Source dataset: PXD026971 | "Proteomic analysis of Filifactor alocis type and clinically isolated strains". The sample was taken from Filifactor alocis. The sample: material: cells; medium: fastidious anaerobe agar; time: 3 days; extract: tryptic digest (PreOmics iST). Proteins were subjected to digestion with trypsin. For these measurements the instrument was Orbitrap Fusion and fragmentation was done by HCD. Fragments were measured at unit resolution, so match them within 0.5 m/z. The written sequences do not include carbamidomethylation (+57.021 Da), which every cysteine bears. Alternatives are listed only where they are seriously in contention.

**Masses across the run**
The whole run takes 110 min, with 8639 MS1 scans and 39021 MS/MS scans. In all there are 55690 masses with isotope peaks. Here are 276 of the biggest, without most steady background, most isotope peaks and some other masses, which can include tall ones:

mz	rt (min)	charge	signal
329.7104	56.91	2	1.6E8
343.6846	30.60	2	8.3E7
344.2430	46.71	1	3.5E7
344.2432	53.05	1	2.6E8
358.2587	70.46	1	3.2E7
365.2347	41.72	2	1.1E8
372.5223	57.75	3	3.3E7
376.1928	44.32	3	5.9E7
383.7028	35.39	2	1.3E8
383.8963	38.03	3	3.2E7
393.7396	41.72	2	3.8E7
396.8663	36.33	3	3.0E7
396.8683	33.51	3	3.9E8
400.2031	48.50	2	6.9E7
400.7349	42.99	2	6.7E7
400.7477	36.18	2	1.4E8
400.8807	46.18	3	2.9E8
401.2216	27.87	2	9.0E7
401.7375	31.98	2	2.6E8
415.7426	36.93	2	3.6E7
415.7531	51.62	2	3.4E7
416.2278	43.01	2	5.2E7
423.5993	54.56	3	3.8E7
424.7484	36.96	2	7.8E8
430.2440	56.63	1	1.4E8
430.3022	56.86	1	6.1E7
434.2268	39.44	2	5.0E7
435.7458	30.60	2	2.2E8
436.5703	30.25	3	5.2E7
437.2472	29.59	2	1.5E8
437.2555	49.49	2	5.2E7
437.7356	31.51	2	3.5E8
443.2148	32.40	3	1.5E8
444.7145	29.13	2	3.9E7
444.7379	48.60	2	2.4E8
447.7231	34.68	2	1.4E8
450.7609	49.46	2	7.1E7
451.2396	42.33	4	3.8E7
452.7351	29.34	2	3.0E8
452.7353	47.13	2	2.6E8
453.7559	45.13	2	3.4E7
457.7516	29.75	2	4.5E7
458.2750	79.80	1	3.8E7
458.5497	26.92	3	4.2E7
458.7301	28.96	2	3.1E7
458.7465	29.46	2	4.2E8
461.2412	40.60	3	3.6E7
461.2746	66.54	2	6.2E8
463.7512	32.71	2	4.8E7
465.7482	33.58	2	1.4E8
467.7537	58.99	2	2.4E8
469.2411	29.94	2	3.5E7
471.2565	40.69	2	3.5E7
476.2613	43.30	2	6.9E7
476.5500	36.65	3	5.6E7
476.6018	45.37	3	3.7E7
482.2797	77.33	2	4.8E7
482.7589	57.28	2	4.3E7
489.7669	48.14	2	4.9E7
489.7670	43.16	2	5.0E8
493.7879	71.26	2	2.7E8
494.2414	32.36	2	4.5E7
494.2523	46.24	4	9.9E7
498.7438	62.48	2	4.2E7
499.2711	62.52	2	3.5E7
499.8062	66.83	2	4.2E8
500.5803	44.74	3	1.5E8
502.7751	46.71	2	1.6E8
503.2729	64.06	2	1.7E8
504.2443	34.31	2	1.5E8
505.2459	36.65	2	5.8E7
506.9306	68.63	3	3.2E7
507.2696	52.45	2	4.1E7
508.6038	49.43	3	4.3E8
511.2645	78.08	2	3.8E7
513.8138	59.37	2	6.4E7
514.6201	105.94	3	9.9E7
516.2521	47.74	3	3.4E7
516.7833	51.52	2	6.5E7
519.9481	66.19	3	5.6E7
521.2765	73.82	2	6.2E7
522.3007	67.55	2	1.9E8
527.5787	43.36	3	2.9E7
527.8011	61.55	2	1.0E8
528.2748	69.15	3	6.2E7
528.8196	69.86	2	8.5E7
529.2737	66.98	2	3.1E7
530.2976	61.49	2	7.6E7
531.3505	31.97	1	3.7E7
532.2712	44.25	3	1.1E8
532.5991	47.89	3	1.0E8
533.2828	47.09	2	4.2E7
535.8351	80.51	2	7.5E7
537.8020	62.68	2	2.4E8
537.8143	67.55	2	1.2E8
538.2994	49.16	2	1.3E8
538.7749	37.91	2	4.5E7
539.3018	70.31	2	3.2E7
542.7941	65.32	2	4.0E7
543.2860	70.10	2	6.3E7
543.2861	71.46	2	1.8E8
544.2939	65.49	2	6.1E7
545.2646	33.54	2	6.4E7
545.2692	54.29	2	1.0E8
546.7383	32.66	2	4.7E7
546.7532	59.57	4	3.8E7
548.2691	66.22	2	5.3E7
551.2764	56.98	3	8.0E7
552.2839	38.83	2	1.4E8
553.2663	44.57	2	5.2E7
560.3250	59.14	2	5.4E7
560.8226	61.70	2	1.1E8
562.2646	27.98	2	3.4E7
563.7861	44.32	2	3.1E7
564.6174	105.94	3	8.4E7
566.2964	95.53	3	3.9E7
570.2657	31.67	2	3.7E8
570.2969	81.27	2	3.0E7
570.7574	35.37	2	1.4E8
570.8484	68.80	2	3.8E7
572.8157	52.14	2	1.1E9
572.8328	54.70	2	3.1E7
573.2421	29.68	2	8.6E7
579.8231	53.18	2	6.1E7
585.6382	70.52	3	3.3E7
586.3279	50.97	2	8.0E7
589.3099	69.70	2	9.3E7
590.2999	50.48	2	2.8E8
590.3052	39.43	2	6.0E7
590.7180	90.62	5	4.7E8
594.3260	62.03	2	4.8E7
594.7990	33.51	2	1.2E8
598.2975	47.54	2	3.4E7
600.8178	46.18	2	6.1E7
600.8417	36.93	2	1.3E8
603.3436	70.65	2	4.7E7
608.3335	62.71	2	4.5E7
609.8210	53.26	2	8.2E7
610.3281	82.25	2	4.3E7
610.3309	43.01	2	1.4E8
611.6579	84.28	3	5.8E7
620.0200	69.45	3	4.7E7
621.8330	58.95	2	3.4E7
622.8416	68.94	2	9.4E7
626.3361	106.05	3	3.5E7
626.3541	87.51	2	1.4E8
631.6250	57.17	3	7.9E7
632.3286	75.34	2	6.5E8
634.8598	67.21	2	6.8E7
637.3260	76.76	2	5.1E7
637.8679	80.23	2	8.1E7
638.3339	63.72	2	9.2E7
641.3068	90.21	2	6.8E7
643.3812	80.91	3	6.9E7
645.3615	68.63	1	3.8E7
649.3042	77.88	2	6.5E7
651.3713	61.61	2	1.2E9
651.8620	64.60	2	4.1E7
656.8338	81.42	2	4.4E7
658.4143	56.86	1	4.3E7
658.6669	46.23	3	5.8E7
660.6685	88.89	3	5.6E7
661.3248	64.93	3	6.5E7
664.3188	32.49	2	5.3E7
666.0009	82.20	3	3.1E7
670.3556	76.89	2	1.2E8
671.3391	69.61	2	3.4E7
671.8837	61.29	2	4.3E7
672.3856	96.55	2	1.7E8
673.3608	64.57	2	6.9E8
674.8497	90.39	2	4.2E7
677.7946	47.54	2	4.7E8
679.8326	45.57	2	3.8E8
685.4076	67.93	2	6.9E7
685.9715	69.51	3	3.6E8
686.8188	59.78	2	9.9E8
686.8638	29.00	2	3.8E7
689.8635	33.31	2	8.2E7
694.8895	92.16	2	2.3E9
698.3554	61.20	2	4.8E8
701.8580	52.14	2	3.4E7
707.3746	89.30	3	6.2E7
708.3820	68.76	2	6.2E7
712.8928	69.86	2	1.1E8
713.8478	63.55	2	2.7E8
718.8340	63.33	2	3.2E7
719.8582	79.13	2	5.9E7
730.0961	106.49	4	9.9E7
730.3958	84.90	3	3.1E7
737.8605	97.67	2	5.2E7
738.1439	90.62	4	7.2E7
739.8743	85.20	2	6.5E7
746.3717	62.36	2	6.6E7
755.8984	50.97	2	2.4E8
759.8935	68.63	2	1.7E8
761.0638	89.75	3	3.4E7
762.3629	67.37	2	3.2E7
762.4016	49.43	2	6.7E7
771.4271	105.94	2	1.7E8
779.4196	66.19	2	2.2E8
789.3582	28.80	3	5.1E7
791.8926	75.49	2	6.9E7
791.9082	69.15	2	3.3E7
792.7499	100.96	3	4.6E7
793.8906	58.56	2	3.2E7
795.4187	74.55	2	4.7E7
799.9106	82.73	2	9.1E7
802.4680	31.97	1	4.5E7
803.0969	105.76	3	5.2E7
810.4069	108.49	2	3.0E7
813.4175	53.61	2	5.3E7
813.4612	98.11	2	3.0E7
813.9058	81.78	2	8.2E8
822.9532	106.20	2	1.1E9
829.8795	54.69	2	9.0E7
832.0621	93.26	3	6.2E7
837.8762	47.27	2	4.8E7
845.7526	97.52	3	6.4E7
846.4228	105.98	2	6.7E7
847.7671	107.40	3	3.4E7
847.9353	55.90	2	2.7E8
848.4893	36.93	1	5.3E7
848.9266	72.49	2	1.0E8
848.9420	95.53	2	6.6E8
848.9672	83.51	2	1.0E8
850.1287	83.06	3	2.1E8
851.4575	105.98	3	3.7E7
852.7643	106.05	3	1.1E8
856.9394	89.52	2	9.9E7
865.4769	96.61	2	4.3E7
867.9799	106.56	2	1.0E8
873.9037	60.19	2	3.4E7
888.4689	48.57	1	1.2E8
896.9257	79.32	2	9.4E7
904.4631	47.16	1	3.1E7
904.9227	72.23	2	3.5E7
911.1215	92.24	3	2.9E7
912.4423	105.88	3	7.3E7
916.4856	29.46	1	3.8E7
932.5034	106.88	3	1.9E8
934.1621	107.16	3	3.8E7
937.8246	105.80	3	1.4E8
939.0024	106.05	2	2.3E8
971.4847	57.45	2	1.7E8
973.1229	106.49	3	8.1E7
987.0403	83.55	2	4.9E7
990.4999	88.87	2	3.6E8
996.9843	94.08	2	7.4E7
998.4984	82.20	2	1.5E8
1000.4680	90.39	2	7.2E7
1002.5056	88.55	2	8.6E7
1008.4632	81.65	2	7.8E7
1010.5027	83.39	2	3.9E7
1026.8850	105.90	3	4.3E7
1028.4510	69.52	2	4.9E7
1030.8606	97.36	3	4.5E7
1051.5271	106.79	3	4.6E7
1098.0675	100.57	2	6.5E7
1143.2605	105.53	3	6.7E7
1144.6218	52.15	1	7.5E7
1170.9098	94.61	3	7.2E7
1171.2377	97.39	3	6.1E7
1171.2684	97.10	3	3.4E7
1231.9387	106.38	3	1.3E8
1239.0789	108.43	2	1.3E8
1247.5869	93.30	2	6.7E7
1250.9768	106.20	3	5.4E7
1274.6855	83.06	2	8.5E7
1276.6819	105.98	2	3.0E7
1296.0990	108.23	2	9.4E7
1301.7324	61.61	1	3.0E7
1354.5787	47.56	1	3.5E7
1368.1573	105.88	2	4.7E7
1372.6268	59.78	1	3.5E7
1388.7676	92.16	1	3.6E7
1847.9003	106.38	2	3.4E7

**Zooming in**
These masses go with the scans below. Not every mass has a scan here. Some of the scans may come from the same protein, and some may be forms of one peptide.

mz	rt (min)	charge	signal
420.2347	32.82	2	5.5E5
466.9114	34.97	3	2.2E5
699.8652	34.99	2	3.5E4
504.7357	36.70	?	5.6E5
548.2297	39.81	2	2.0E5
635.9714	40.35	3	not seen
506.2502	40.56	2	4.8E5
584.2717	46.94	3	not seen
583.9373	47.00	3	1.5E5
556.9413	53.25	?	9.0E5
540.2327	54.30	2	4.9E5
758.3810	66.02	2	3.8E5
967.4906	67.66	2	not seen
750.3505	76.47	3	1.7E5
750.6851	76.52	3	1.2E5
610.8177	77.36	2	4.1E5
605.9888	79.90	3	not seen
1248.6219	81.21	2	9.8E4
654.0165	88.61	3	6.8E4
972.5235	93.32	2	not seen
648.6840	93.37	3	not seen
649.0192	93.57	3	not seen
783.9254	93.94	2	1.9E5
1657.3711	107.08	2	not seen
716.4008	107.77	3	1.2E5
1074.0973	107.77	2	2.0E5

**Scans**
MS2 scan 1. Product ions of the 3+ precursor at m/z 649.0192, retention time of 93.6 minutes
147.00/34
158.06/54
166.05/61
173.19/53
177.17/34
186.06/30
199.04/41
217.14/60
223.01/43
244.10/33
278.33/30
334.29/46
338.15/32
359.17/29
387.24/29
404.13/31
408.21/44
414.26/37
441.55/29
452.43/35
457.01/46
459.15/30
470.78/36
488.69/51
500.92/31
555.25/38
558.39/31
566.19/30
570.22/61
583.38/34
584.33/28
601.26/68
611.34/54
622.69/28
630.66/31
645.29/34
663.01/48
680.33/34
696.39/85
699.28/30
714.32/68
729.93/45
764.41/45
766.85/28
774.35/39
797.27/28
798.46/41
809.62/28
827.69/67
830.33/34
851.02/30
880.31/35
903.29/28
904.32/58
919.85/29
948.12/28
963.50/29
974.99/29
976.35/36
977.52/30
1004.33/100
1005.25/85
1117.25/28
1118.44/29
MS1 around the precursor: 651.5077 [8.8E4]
Best candidate: MLEIGGILLTEEQIQEK isolated at M+1 - 0.99
From: Hypoxanthine phosphoribosyltransferase (hpt, D6GR61)
Ion assignments: 147.00 = y(1); 404.13 = y(3); 645.29 = y(5); 774.35 = y(6); 903.29 = y(7); 1004.33 = y(8); 601.26 = b(6); 414.26 = b(8)++; 470.78 = b(9)++; 387.24 = y(3)-NH3; 217.14 = a(2); 714.32 = b(7) or b(13)++

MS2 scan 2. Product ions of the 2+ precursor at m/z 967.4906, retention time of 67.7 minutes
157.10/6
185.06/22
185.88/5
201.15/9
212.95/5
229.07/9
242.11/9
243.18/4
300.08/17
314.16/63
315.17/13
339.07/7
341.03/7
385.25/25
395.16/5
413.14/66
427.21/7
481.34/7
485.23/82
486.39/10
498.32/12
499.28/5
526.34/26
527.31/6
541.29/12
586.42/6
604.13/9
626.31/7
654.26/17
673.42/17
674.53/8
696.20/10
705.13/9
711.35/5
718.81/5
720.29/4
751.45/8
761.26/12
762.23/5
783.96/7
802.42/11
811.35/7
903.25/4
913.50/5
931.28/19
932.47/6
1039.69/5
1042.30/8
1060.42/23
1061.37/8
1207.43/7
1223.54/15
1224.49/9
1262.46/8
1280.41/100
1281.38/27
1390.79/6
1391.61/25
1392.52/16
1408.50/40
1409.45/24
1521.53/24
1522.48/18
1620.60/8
Best candidate: IAEVIQGYEEESTPLQK - 0.99
From: P-type Ca(2+) transporter (HMPREF0389_01266, D6GT28)
Ion assignments: 485.23 = y(4); 586.42 = y(5); 673.42 = y(6); 802.42 = y(7); 931.28 = y(8); 1060.42 = y(9); 1223.54 = y(10); 1280.41 = y(11); 1408.50 = y(12); 705.13 = y(12)++; 1521.53 = y(13); 761.26 = y(13)++; 1620.60 = y(14); 185.06 = b(2); 314.16 = b(3); 413.14 = b(4); 526.34 = b(5); 654.26 = b(6); 711.35 = b(7); 913.50 = y(8)-H2O; 1042.30 = y(9)-H2O; 1262.46 = y(11)-H2O; 1391.61 = y(12)-NH3; 395.16 = b(4)-H2O; 157.10 = a(2); 385.25 = a(4); 498.32 = a(5); 626.31 = a(6); 486.39 = y(4) iso1; 527.31 = b(5) iso1; 674.53 = y(6) iso1; 932.47 = y(8) iso1; 1061.37 = y(9) iso1; 1224.49 = y(10) iso1; 1281.38 = y(11) iso1; 1392.52 = y(12)-NH3 iso1; 1409.45 = y(12) iso1; 1522.48 = y(13) iso1

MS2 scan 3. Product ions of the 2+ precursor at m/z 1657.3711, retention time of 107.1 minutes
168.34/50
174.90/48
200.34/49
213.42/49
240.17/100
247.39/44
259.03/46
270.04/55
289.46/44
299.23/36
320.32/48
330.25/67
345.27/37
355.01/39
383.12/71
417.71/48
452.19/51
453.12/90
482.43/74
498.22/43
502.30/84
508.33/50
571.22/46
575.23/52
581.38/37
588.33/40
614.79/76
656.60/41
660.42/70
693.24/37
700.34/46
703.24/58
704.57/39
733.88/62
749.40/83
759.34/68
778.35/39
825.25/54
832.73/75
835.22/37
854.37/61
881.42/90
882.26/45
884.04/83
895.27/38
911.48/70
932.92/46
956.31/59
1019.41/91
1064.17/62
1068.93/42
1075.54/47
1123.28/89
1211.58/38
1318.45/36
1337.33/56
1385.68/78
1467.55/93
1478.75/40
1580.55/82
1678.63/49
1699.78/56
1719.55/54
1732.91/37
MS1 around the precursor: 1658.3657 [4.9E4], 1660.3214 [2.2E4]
Best candidate: none found

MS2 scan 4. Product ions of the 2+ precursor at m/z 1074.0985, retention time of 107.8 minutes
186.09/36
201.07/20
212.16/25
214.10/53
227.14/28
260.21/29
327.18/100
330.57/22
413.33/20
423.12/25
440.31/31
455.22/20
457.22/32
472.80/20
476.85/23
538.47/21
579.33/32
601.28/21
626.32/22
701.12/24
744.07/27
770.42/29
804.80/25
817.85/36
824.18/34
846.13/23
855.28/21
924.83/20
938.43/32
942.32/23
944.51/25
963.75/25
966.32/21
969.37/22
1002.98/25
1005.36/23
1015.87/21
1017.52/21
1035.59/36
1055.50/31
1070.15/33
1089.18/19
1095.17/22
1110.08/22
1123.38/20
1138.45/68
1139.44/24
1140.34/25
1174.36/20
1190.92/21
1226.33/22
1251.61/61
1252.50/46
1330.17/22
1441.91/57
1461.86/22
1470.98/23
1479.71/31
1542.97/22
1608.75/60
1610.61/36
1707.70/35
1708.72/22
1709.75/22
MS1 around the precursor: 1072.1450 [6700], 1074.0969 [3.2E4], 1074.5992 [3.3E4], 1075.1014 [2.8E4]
Best candidate: NVLIVEDIIDTGLTIDYLK - 0.98
From: Hypoxanthine phosphoribosyltransferase (hpt, D6GR61)
Ion assignments: 260.21 = y(2); 1138.45 = y(10); 1251.61 = y(11); 626.32 = y(11)++; 1479.71 = y(13); 1608.75 = y(14); 804.80 = y(14)++; 1707.70 = y(15); 214.10 = b(2); 327.18 = b(3); 440.31 = b(4); 186.09 = a(2); 423.12 = y(3) or b(4)-NH3; 1139.44 = y(10) iso1; 1252.50 = y(11) iso1; 1708.72 = y(15) iso1

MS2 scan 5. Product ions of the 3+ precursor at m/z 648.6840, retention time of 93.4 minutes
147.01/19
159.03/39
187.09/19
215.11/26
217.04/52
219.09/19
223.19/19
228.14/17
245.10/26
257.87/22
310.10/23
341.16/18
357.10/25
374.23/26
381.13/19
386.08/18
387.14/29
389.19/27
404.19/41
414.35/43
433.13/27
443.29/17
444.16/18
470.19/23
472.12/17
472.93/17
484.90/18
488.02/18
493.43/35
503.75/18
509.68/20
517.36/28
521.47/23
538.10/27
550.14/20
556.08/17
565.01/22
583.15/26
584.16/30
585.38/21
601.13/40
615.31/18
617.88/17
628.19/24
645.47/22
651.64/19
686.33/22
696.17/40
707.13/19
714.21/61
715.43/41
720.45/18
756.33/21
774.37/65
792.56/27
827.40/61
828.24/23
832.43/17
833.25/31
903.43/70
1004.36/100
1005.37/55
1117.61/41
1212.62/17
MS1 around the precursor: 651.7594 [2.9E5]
Best candidate: MLEIGGILLTEEQIQEK - 0.99
From: Hypoxanthine phosphoribosyltransferase (hpt, D6GR61)
Ion assignments: 147.01 = y(1); 404.19 = y(3); 517.36 = y(4); 645.47 = y(5); 774.37 = y(6); 903.43 = y(7); 1004.36 = y(8); 1117.61 = y(9); 245.10 = b(2); 374.23 = b(3); 601.13 = b(6); 827.40 = b(8); 414.35 = b(8)++; 521.47 = b(10)++; 386.08 = y(3)-H2O; 387.14 = y(3)-NH3; 756.33 = y(6)-H2O; 217.04 = a(2); 686.33 = a(7); 714.21 = b(7) or b(13)++; 828.24 = b(8) iso1; 1005.37 = y(8) iso1

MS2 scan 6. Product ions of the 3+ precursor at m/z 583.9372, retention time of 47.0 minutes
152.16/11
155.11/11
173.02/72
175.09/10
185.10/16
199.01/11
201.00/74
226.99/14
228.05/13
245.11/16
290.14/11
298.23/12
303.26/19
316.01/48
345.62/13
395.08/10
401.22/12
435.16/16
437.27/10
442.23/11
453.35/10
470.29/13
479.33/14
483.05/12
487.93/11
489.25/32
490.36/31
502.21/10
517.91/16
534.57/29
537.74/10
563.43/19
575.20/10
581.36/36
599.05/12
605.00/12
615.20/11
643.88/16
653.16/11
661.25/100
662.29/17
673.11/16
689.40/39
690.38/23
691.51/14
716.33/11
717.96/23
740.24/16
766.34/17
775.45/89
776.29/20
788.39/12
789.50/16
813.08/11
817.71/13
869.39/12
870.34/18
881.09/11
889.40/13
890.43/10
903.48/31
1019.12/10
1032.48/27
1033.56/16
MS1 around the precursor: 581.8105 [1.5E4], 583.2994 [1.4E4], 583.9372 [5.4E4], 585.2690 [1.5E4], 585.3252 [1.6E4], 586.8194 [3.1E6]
Best candidate: AEDICEEDVSLADRK - 0.99
From: P-type Ca(2+) transporter (HMPREF0389_01266, D6GT28)
Ion assignments: 303.26 = y(2); 152.16 = y(2)++; 489.25 = y(4); 245.11 = y(4)++; 689.40 = y(6); 788.39 = y(7); 903.48 = y(8); 1032.48 = y(9); 581.36 = y(10)++; 661.25 = y(11)++; 717.96 = y(12)++; 775.45 = y(13)++; 201.00 = b(2); 316.01 = b(3); 575.20 = b(10)++; 173.02 = a(2); 690.38 = y(6) iso1; 1033.56 = y(9) iso1

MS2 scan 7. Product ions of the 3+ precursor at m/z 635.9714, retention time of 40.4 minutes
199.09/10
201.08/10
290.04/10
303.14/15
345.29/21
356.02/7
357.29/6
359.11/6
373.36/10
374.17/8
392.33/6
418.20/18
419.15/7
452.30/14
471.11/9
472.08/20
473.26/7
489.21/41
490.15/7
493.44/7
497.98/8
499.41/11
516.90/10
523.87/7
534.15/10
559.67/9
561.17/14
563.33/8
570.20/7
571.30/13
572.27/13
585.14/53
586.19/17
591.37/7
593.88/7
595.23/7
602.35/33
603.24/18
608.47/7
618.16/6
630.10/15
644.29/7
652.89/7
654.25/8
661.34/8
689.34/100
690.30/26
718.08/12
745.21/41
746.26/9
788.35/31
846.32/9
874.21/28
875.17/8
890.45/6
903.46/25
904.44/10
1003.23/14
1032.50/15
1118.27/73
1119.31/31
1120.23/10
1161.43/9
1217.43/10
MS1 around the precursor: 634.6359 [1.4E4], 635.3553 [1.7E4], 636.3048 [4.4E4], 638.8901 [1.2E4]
Relative to scan 6, this peptide measures about 156.10 Da heavier. Recurring here: scan 6's y(2), y(4), y(6), y(7), y(8), y(9), y(11)++ and y(12)++. Moved by the same mass: that scan's b(2) to 357.29 (b(3) here), b(3) to 472.08 (b(4) here).
Best candidate: RAEDICEEDVSLADRK - 0.99
From: P-type Ca(2+) transporter (HMPREF0389_01266, D6GT28)
Ion assignments: 303.14 = y(2); 418.20 = y(3); 489.21 = y(4); 602.35 = y(5); 689.34 = y(6); 345.29 = y(6)++; 788.35 = y(7); 903.46 = y(8); 452.30 = y(8)++; 1032.50 = y(9); 516.90 = y(9)++; 1161.43 = y(10); 661.34 = y(11)++; 718.08 = y(12)++; 357.29 = b(3); 472.08 = b(4); 585.14 = b(5); 745.21 = b(6); 373.36 = b(6)++; 874.21 = b(7); 1003.23 = b(8); 1118.27 = b(9); 559.67 = b(9)++; 1217.43 = b(10); 471.11 = y(4)-H2O; 846.32 = a(7); 630.10 = precursor-H2O+++; 473.26 = b(4) iso1; 490.15 = y(4) iso1; 586.19 = b(5) iso1; 690.30 = y(6) iso1; 746.26 = b(6) iso1; 875.17 = b(7) iso1; 904.44 = y(8) iso1; 1119.31 = b(9) iso1

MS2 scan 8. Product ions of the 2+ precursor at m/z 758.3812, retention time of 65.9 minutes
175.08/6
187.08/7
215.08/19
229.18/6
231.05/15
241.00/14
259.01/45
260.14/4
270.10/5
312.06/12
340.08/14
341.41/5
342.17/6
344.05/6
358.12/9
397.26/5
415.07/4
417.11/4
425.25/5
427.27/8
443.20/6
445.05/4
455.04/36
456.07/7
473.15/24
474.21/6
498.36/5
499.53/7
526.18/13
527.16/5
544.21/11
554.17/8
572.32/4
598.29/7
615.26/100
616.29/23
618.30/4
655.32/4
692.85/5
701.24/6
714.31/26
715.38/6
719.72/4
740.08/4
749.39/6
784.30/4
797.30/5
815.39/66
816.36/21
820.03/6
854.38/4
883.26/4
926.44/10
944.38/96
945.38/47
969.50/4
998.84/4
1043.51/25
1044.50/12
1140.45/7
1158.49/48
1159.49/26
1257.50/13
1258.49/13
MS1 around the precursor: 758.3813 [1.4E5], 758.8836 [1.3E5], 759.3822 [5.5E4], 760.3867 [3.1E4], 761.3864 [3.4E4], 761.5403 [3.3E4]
Best candidate: EEVDVETVPTLER - 0.99
From: P-type Ca(2+) transporter (HMPREF0389_01266, D6GT28)
Ion assignments: 175.08 = y(1); 417.11 = y(3); 615.26 = y(5); 714.31 = y(6); 815.39 = y(7); 944.38 = y(8); 1043.51 = y(9); 1158.49 = y(10); 1257.50 = y(11); 259.01 = b(2); 358.12 = b(3); 473.15 = b(4); 572.32 = b(5); 701.24 = b(6); 598.29 = y(5)-NH3; 797.30 = y(7)-H2O; 926.44 = y(8)-H2O; 1140.45 = y(10)-H2O; 241.00 = b(2)-H2O; 340.08 = b(3)-H2O; 455.04 = b(4)-H2O; 554.17 = b(5)-H2O; 784.30 = b(7)-H2O; 883.26 = b(8)-H2O; 231.05 = a(2); 445.05 = a(4); 544.21 = a(5); 749.39 = precursor-H2O++; 474.21 = b(4) iso1; 616.29 = y(5) iso1; 715.38 = y(6) iso1; 816.36 = y(7) iso1; 945.38 = y(8) iso1; 1044.50 = y(9) iso1; 1159.49 = y(10) iso1

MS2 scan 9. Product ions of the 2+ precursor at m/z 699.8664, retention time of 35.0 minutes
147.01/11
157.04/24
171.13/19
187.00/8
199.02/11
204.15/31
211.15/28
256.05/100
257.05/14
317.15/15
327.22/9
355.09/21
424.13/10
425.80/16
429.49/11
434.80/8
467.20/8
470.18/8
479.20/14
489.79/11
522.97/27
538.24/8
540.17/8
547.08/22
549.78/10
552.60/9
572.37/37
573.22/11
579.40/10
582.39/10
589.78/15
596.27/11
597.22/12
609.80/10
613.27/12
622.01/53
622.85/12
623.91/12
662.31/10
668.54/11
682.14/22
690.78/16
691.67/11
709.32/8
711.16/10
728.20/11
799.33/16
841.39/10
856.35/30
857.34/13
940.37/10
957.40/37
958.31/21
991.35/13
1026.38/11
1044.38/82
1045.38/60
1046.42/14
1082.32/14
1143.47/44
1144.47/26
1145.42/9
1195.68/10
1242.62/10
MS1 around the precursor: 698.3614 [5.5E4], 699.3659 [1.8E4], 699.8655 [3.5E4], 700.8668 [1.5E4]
Best candidate: GVVVSTGHDTEIGK - 0.99
From: P-type Ca(2+) transporter (HMPREF0389_01266, D6GT28)
Ion assignments: 147.01 = y(1); 204.15 = y(2); 317.15 = y(3); 662.31 = y(6); 799.33 = y(7); 856.35 = y(8); 957.40 = y(9); 479.20 = y(9)++; 1044.38 = y(10); 522.97 = y(10)++; 1143.47 = y(11); 572.37 = y(11)++; 1242.62 = y(12); 622.01 = y(12)++; 157.04 = b(2); 256.05 = b(3); 355.09 = b(4); 1082.32 = b(11); 1195.68 = b(12); 187.00 = y(2)-NH3; 940.37 = y(9)-NH3; 1026.38 = y(10)-H2O; 424.13 = b(5)-H2O; 327.22 = a(4); 709.32 = a(8); 690.78 = precursor-H2O++; 857.34 = y(8) iso1; 958.31 = y(9) iso1; 1045.38 = y(10) iso1; 1144.47 = y(11) iso1

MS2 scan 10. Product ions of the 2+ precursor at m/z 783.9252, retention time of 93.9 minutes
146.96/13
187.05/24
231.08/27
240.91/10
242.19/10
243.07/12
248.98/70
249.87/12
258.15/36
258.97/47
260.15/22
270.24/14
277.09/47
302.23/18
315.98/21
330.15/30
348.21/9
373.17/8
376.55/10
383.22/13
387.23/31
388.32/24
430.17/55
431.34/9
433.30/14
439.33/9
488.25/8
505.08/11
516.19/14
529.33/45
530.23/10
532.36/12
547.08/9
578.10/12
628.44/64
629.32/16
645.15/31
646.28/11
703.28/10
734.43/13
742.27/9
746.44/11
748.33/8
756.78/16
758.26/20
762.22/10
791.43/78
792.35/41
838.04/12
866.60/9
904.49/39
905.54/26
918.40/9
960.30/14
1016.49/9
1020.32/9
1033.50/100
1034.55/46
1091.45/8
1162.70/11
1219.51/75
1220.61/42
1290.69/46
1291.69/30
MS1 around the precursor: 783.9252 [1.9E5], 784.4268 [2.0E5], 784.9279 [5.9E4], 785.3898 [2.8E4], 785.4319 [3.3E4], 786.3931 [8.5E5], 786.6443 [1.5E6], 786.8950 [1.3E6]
Best candidate: EFAGEELYVVGILK - 0.99
From: Hypoxanthine phosphoribosyltransferase (hpt, D6GR61)
Ion assignments: 146.96 = y(1); 260.15 = y(2); 373.17 = y(3); 430.17 = y(4); 529.33 = y(5); 628.44 = y(6); 791.43 = y(7); 904.49 = y(8); 1033.50 = y(9); 1162.70 = y(10); 1219.51 = y(11); 1290.69 = y(12); 277.09 = b(2); 348.21 = b(3); 242.19 = y(2)-H2O; 243.07 = y(2)-NH3; 258.97 = b(2)-H2O; 330.15 = b(3)-H2O; 516.19 = b(5)-H2O; 645.15 = b(6)-H2O; 758.26 = b(7)-H2O; 1020.32 = b(9)-H2O; 248.98 = a(2); 748.33 = a(7); 431.34 = y(4) iso1; 530.23 = y(5) iso1; 629.32 = y(6) iso1; 646.28 = b(6)-H2O iso1; 792.35 = y(7) iso1; 905.54 = y(8) iso1; 1034.55 = y(9) iso1; 1220.61 = y(11) iso1; 1291.69 = y(12) iso1

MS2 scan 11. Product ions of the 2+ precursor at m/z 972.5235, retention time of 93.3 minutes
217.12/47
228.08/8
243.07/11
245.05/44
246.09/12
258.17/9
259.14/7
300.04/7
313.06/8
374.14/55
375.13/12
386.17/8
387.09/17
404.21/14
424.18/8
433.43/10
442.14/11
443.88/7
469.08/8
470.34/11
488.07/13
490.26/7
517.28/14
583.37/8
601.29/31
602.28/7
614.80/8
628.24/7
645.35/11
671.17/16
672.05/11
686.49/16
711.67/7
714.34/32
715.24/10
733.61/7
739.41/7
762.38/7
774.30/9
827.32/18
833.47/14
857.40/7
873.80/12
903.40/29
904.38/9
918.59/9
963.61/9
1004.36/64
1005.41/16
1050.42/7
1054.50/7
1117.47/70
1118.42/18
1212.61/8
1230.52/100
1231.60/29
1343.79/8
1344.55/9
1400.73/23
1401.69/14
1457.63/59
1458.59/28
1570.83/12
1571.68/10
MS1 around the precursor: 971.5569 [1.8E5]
The same neutral mass as scan 5, in a different charge state and at about the same time. Recurring here: scan 5's b(8), y(3), y(4), y(5), y(6), y(7), y(8) and y(9).
Best candidate: MLEIGGILLTEEQIQEK - 0.99
From: Hypoxanthine phosphoribosyltransferase (hpt, D6GR61)
Ion assignments: 404.21 = y(3); 517.28 = y(4); 645.35 = y(5); 774.30 = y(6); 903.40 = y(7); 1004.36 = y(8); 1117.47 = y(9); 1230.52 = y(10); 1343.79 = y(11); 1400.73 = y(12); 1457.63 = y(13); 1570.83 = y(14); 245.05 = b(2); 374.14 = b(3); 601.29 = b(6); 714.34 = b(7); 827.32 = b(8); 258.17 = y(2)-H2O; 386.17 = y(3)-H2O; 387.09 = y(3)-NH3; 628.24 = y(5)-NH3; 1212.61 = y(10)-H2O; 228.08 = b(2)-NH3; 469.08 = b(4)-H2O; 583.37 = b(6)-H2O; 217.12 = a(2); 963.61 = precursor-H2O++; 375.13 = b(3) iso1; 602.28 = b(6) iso1; 715.24 = b(7) iso1; 904.38 = y(7) iso1; 1005.41 = y(8) iso1; 1118.42 = y(9) iso1; 1231.60 = y(10) iso1; 1401.69 = y(12) iso1; 1458.59 = y(13) iso1; 1571.68 = y(14) iso1

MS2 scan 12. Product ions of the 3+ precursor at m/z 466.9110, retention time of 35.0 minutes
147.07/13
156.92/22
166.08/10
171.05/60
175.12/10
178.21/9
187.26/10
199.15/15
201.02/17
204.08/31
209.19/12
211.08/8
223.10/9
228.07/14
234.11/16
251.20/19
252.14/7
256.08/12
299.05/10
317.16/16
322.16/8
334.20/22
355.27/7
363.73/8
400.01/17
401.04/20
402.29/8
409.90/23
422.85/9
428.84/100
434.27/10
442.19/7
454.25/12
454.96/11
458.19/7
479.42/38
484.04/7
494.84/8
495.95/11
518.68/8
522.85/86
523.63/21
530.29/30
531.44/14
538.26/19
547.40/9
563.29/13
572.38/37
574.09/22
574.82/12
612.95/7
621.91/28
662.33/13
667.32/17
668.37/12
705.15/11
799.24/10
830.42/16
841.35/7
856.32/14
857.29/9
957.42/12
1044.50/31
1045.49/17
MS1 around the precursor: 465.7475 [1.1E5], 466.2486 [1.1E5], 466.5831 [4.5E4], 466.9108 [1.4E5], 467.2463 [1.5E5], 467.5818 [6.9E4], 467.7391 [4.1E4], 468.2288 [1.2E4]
Same neutral mass as scan 9, at another charge and at about the same time. Recurring here: scan 9's y(7), y(8), y(9), y(9)++, y(10), y(10)++, y(11)++ and y(12)++.
Best candidate: GVVVSTGHDTEIGK - 0.99
From: P-type Ca(2+) transporter (HMPREF0389_01266, D6GT28)
Ion assignments: 147.07 = y(1); 204.08 = y(2); 317.16 = y(3); 547.40 = y(5); 662.33 = y(6); 799.24 = y(7); 400.01 = y(7)++; 856.32 = y(8); 428.84 = y(8)++; 957.42 = y(9); 479.42 = y(9)++; 1044.50 = y(10); 522.85 = y(10)++; 572.38 = y(11)++; 621.91 = y(12)++; 156.92 = b(2); 256.08 = b(3); 355.27 = b(4); 442.19 = b(5); 530.29 = y(5)-NH3; 612.95 = y(12)-H2O++; 228.07 = a(3); 531.44 = y(5)-NH3 iso1; 857.29 = y(8) iso1; 1045.49 = y(10) iso1

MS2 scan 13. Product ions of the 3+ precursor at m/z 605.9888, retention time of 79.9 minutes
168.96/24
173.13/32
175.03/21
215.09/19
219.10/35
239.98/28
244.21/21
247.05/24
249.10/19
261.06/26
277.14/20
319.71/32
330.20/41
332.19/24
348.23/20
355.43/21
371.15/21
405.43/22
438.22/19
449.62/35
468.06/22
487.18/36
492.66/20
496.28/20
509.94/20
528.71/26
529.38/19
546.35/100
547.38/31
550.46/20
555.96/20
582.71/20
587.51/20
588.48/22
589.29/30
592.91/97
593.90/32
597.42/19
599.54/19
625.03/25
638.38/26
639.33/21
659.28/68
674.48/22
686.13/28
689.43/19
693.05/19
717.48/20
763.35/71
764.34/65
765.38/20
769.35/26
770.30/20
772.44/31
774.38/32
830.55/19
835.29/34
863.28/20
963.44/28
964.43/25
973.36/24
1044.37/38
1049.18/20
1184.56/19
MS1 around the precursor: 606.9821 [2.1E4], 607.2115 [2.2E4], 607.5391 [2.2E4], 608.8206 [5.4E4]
Best candidate: LGVM[Oxidation]GDPTEGALITLANK - 0.99
From: P-type Ca(2+) transporter (HMPREF0389_01266, D6GT28)
Ion assignments: 261.06 = y(2); 332.19 = y(3); 546.35 = y(5); 659.28 = y(6); 330.20 = y(6)++; 772.44 = y(7); 774.38 = y(15)++; 589.29 = b(6); 973.36 = b(10); 487.18 = b(10)++; 1044.37 = b(11); 835.29 = b(17)++; 449.62 = b(9)-H2O++; 686.13 = b(7) or b(14)++; 769.35 = b(16)-H2O++ or b(8)-H2O; 547.38 = y(5) iso1

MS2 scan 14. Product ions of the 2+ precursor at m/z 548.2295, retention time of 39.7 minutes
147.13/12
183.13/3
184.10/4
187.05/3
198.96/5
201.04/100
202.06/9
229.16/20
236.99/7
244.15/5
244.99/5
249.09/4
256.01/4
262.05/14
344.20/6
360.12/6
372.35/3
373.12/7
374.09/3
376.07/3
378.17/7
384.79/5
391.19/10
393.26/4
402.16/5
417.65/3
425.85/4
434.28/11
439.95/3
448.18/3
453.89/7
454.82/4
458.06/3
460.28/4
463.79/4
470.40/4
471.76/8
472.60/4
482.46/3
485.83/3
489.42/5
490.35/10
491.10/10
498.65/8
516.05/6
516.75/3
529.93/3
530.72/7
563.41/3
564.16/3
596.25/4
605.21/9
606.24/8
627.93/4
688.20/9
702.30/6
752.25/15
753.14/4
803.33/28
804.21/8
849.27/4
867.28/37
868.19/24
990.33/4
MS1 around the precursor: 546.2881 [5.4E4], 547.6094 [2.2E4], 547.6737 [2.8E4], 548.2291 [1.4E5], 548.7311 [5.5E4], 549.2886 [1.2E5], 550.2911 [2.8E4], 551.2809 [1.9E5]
Best candidate: DLDM[Oxidation]DVEDK - 0.99
From: Hypoxanthine phosphoribosyltransferase (hpt, D6GR61)
Ion assignments: 147.13 = y(1); 262.05 = y(2); 391.19 = y(3); 490.35 = y(4); 605.21 = y(5); 752.25 = y(6); 867.28 = y(7); 434.28 = y(7)++; 229.16 = b(2); 344.20 = b(3); 491.10 = b(4); 244.15 = y(2)-H2O; 373.12 = y(3)-H2O; 849.27 = y(7)-H2O; 688.20 = b(6)-NH3; 201.04 = a(2); 753.14 = y(6) iso1; 868.19 = y(7) iso1

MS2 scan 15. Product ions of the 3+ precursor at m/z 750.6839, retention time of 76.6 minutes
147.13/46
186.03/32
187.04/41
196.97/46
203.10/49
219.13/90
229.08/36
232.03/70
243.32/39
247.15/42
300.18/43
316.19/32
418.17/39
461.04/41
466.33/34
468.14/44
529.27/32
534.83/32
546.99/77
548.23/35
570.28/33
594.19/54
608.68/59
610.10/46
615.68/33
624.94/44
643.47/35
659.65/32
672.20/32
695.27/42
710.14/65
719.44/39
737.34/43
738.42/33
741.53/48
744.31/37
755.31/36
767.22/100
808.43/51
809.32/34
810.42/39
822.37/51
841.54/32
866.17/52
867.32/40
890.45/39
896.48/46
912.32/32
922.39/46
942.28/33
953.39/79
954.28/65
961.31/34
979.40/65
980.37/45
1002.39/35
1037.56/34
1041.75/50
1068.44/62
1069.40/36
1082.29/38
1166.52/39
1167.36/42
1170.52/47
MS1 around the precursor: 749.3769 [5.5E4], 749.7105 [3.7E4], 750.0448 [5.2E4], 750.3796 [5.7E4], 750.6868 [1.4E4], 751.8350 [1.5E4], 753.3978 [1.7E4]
Best candidate: VFVDEHILDVEGEGYEADGR isolated at M+1 - 0.99
From: P-type Ca(2+) transporter (HMPREF0389_01266, D6GT28)
Ion assignments: 232.03 = y(2); 418.17 = y(4); 710.14 = y(6); 767.22 = y(7); 1082.29 = y(10); 1002.39 = y(18)++; 1068.44 = b(9); 534.83 = b(9)++; 219.13 = a(2); 953.39 = b(8) or y(9); 744.31 = precursor-H2O+++; 1069.40 = b(9) iso1

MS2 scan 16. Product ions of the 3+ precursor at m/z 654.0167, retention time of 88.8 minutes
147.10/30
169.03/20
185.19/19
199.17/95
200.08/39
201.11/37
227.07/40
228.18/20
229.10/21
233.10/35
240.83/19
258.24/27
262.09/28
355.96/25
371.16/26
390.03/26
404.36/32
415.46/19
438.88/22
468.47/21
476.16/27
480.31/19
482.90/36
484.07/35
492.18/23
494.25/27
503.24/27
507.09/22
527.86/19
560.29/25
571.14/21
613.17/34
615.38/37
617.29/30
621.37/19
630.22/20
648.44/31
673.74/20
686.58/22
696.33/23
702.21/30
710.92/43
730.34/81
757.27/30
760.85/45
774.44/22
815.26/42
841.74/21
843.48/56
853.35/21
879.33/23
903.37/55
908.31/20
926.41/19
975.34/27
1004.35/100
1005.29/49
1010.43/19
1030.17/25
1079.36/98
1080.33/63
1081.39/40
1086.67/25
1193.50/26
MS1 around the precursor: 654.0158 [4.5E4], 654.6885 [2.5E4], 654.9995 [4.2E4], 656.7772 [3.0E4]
Compared with scan 11, this peptide measures about 16.00 Da heavier. Recurring here: that scan's y(3), y(6), y(7) and y(8). Shifted by that mass: scan 11's b(3) to 390.03, b(6) to 617.29, b(7) to 730.34, b(8) to 843.48.
Best candidate: M[Oxidation]LEIGGILLTEEQIQEK - 0.99
From: Hypoxanthine phosphoribosyltransferase (hpt, D6GR61)
Ion assignments: 147.10 = y(1); 404.36 = y(3); 774.44 = y(6); 903.37 = y(7); 1004.35 = y(8); 390.03 = b(3); 503.24 = b(4); 560.29 = b(5); 617.29 = b(6); 730.34 = b(7); 843.48 = b(8); 233.10 = a(2); 1005.29 = y(8) iso1

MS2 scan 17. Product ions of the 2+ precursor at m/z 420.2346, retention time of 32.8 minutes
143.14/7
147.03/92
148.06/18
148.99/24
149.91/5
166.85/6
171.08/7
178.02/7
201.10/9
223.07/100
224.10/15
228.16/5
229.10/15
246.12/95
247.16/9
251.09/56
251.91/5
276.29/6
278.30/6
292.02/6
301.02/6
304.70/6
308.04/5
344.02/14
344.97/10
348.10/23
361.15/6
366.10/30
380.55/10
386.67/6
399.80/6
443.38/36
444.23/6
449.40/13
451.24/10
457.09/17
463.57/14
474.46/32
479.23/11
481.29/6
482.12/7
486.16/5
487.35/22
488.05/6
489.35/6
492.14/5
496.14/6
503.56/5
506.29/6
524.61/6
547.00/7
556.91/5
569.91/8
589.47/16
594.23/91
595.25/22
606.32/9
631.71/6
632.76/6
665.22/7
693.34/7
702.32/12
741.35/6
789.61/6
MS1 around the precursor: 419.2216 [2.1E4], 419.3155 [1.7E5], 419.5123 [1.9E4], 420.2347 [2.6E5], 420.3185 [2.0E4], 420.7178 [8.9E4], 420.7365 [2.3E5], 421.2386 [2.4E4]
Best candidate: HIDLDVK - 0.99
From: Hypoxanthine phosphoribosyltransferase (hpt, D6GR61)
Ion assignments: 147.03 = y(1); 246.12 = y(2); 361.15 = y(3); 474.46 = y(4); 702.32 = y(6); 251.09 = b(2); 366.10 = b(3); 479.23 = b(4); 594.23 = b(5); 693.34 = b(6); 228.16 = y(2)-H2O; 229.10 = y(2)-NH3; 348.10 = b(3)-H2O; 223.07 = a(2); 451.24 = a(4); 595.25 = b(5) iso1

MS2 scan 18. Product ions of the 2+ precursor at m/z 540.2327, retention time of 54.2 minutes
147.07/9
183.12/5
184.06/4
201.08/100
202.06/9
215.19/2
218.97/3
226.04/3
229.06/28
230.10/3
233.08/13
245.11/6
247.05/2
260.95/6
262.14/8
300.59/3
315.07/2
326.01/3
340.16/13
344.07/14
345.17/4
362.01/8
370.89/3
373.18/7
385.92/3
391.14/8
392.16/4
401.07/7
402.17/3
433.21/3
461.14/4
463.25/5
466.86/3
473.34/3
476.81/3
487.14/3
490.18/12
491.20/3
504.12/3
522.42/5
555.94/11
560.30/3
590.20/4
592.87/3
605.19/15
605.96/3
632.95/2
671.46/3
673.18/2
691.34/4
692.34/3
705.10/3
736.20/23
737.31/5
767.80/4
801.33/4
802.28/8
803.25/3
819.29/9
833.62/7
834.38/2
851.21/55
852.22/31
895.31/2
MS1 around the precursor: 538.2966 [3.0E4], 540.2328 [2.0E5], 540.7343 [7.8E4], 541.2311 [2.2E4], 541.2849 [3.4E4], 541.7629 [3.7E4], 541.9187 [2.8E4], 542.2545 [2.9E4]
Against scan 14, this peptide measures about 15.99 Da lighter. Recurring here: that scan's b(2), b(3), y(1), y(2), y(3), y(4) and y(5). Moved by the same mass: scan 14's y(6) to 736.20, y(7) to 851.21.
Best candidate: DLDMDVEDK - 0.99
From: Hypoxanthine phosphoribosyltransferase (hpt, D6GR61)
Ion assignments: 147.07 = y(1); 262.14 = y(2); 391.14 = y(3); 490.18 = y(4); 605.19 = y(5); 736.20 = y(6); 851.21 = y(7); 229.06 = b(2); 344.07 = b(3); 590.20 = b(5); 373.18 = y(3)-H2O; 326.01 = b(3)-H2O; 201.08 = a(2); 491.20 = y(4) iso1; 737.31 = y(6) iso1; 852.22 = y(7) iso1

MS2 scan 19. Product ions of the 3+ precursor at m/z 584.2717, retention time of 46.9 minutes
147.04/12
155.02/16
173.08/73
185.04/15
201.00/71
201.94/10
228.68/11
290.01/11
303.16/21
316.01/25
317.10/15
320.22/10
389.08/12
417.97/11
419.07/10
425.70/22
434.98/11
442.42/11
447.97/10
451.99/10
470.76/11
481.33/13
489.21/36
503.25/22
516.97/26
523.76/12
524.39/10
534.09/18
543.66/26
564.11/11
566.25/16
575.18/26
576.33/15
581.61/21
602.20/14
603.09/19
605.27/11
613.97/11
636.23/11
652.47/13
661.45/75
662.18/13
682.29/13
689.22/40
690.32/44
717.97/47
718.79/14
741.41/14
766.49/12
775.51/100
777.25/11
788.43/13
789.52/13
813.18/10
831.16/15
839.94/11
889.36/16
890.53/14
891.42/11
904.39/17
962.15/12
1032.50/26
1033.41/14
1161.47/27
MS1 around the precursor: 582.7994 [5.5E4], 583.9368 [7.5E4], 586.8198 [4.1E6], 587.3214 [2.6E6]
Best candidate: AEDICEEDVSLADRK isolated at M+1 - 0.99
From: P-type Ca(2+) transporter (HMPREF0389_01266, D6GT28)
Ion assignments: 147.04 = y(1); 303.16 = y(2); 489.21 = y(4); 602.20 = y(5); 689.22 = y(6); 788.43 = y(7); 1032.50 = y(9); 516.97 = y(9)++; 1161.47 = y(10); 661.45 = y(11)++; 717.97 = y(12)++; 775.51 = y(13)++; 839.94 = y(14)++; 201.00 = b(2); 316.01 = b(3); 575.18 = b(10)++; 173.08 = a(2); 1033.41 = y(9) iso1

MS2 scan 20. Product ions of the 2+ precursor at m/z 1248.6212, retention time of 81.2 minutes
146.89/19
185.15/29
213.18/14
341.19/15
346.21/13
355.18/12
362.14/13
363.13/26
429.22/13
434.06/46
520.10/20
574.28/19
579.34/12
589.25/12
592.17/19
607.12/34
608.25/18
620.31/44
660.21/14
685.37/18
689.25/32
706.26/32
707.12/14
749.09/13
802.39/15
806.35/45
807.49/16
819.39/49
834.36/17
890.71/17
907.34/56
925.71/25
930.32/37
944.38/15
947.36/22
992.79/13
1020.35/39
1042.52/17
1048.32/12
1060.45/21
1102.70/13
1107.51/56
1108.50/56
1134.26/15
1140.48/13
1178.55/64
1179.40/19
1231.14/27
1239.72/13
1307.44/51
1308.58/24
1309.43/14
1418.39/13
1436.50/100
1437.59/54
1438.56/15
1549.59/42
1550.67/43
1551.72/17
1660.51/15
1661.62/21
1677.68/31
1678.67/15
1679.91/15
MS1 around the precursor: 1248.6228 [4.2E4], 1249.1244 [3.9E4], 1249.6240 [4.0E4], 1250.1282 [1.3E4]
Best candidate: LVESYNLQIEEASLTGESVASEK - 0.99
From: P-type Ca(2+) transporter (HMPREF0389_01266, D6GT28)
Ion assignments: 146.89 = y(1); 363.13 = y(3); 434.06 = y(4); 620.31 = y(6); 806.35 = y(8); 907.34 = y(9); 1020.35 = y(10); 1107.51 = y(11); 1178.55 = y(12); 1307.44 = y(13); 1436.50 = y(14); 1549.59 = y(15); 1677.68 = y(16); 213.18 = b(2); 429.22 = b(4); 592.17 = b(5); 706.26 = b(6); 819.39 = b(7); 947.36 = b(8); 1060.45 = b(9); 574.28 = b(5)-H2O; 689.25 = b(6)-NH3; 802.39 = b(7)-NH3; 930.32 = b(8)-NH3; 1042.52 = b(9)-H2O; 185.15 = a(2); 1239.72 = precursor-H2O++; 707.12 = b(6) iso1; 807.49 = y(8) iso1; 1179.40 = y(12) iso1; 1308.58 = y(13) iso1; 1437.59 = y(14) iso1; 1550.67 = y(15) iso1; 1678.67 = y(16) iso1

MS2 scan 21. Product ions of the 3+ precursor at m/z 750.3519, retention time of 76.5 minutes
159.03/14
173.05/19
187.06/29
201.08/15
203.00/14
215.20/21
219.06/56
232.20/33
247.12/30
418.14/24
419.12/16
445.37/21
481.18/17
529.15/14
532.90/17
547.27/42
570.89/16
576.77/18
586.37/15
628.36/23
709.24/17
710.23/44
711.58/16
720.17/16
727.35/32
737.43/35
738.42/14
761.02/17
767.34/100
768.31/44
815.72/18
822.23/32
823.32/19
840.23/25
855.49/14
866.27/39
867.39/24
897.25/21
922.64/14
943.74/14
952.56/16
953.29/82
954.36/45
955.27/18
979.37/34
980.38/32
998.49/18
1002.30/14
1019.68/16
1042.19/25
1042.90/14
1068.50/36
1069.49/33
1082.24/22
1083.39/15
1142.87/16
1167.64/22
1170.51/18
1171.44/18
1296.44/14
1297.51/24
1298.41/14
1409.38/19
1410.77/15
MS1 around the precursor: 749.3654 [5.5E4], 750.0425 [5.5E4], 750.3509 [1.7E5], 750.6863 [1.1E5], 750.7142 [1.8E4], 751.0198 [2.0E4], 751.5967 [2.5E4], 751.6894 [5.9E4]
Best candidate: VFVDEHILDVEGEGYEADGR - 0.99
From: P-type Ca(2+) transporter (HMPREF0389_01266, D6GT28)
Ion assignments: 232.20 = y(2); 418.14 = y(4); 547.27 = y(5); 710.23 = y(6); 767.34 = y(7); 953.29 = y(9); 1082.24 = y(10); 1296.44 = y(12); 952.56 = y(17)++; 1002.30 = y(18)++; 247.12 = b(2); 727.35 = b(6); 840.23 = b(7); 1068.50 = b(9); 1167.64 = b(10); 529.15 = y(5)-H2O; 532.90 = y(10)-H2O++; 709.24 = b(6)-H2O; 219.06 = a(2); 768.31 = y(7) iso1; 954.36 = y(9) iso1; 1083.39 = y(10) iso1

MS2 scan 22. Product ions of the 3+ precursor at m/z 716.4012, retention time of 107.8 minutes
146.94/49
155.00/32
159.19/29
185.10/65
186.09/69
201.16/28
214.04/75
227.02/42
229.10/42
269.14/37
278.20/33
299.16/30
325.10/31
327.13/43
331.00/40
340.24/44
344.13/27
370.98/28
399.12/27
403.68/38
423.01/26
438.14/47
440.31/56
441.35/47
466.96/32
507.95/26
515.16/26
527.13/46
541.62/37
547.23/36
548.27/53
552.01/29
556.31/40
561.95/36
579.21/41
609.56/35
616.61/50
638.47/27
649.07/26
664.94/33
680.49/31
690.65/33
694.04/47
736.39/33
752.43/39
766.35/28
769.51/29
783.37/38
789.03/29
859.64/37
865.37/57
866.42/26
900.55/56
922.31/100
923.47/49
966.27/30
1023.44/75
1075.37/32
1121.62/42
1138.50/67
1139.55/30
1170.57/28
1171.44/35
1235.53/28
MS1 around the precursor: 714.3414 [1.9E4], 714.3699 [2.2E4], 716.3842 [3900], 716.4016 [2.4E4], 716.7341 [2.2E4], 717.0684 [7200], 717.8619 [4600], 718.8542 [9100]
Same neutral mass as scan 4, at another charge and at about the same time. Shared peaks include scan 4's b(2), b(3), b(4) and y(10).
Best candidate: NVLIVEDIIDTGLTIDYLK - 0.99
From: Hypoxanthine phosphoribosyltransferase (hpt, D6GR61)
Ion assignments: 146.94 = y(1); 423.01 = y(3); 752.43 = y(6); 865.37 = y(7); 922.31 = y(8); 1023.44 = y(9); 1138.50 = y(10); 214.04 = b(2); 327.13 = b(3); 440.31 = b(4); 783.37 = b(7); 766.35 = b(7)-NH3; 186.09 = a(2); 299.16 = a(3); 866.42 = y(7) iso1; 923.47 = y(8) iso1; 1139.55 = y(10) iso1

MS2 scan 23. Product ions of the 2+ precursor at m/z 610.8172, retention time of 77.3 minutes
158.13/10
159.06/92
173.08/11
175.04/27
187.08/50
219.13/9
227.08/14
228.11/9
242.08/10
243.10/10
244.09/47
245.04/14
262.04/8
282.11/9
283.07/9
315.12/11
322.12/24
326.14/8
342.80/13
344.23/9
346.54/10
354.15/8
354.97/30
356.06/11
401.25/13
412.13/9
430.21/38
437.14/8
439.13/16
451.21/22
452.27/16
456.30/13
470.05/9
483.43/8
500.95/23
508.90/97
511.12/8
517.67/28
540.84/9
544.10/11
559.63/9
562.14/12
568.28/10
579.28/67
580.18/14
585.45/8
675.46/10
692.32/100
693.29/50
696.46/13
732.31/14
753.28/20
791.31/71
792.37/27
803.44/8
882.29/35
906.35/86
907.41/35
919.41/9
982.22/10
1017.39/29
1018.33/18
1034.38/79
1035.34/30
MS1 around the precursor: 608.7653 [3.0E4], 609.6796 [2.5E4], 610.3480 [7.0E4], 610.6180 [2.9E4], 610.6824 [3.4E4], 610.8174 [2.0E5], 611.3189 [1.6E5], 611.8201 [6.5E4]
Best candidate: SVQDVLQEFR - 0.99
From: P-type Ca(2+) transporter (HMPREF0389_01266, D6GT28)
Ion assignments: 175.04 = y(1); 322.12 = y(2); 451.21 = y(3); 579.28 = y(4); 692.32 = y(5); 791.31 = y(6); 906.35 = y(7); 1034.38 = y(8); 517.67 = y(8)++; 187.08 = b(2); 315.12 = b(3); 430.21 = b(4); 412.13 = b(4)-H2O; 511.12 = b(5)-H2O; 753.28 = b(7)-NH3; 159.06 = a(2); 580.18 = y(4) iso1; 693.29 = y(5) iso1; 792.37 = y(6) iso1; 907.41 = y(7) iso1; 1035.34 = y(8) iso1

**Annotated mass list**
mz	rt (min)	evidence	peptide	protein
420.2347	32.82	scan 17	HIDLDVK	hpt
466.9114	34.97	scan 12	GVVVSTGHDTEIGK	P-type Ca(2+) transporter (D6GT28)
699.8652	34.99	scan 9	GVVVSTGHDTEIGK	P-type Ca(2+) transporter (D6GT28)
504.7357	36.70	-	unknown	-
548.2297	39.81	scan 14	DLDM[Oxidation]DVEDK	hpt
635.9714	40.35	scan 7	RAEDICEEDVSLADRK	P-type Ca(2+) transporter (D6GT28)
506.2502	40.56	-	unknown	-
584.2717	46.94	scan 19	AEDICEEDVSLADRK isolated at M+1	P-type Ca(2+) transporter (D6GT28)
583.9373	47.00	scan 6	AEDICEEDVSLADRK	P-type Ca(2+) transporter (D6GT28)
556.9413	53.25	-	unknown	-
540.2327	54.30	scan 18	DLDMDVEDK	hpt
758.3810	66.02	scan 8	EEVDVETVPTLER	P-type Ca(2+) transporter (D6GT28)
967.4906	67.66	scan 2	IAEVIQGYEEESTPLQK	P-type Ca(2+) transporter (D6GT28)
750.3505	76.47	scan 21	VFVDEHILDVEGEGYEADGR	P-type Ca(2+) transporter (D6GT28)
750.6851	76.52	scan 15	VFVDEHILDVEGEGYEADGR isolated at M+1	P-type Ca(2+) transporter (D6GT28)
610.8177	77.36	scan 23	SVQDVLQEFR	P-type Ca(2+) transporter (D6GT28)
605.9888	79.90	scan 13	LGVM[Oxidation]GDPTEGALITLANK	P-type Ca(2+) transporter (D6GT28)
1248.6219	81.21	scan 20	LVESYNLQIEEASLTGESVASEK	P-type Ca(2+) transporter (D6GT28)
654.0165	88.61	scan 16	M[Oxidation]LEIGGILLTEEQIQEK	hpt
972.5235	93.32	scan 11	MLEIGGILLTEEQIQEK	hpt
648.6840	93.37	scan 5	MLEIGGILLTEEQIQEK	hpt
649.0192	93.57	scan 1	MLEIGGILLTEEQIQEK isolated at M+1	hpt
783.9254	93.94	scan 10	EFAGEELYVVGILK	hpt
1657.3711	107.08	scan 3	unknown	-
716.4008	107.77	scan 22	NVLIVEDIIDTGLTIDYLK	hpt
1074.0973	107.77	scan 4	NVLIVEDIIDTGLTIDYLK	hpt

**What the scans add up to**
- Scans 1, 4, 5, 10, 11, 14, 16, 17, 18 and 22: 5 peptides of Hypoxanthine phosphoribosyltransferase (hpt, D6GR61). These scans cover residues 1-17, 28-41, 53-59 and 83-110 of its 175 residues.
- Scans 2, 6, 7, 8, 9, 12, 13, 15, 19, 20, 21 and 23: 9 peptides of P-type Ca(2+) transporter (HMPREF0389_01266, D6GT28). These scans cover residues 10-19, 155-193, 209-239, 344-363, 369-381 and 402-419 of its 904 residues.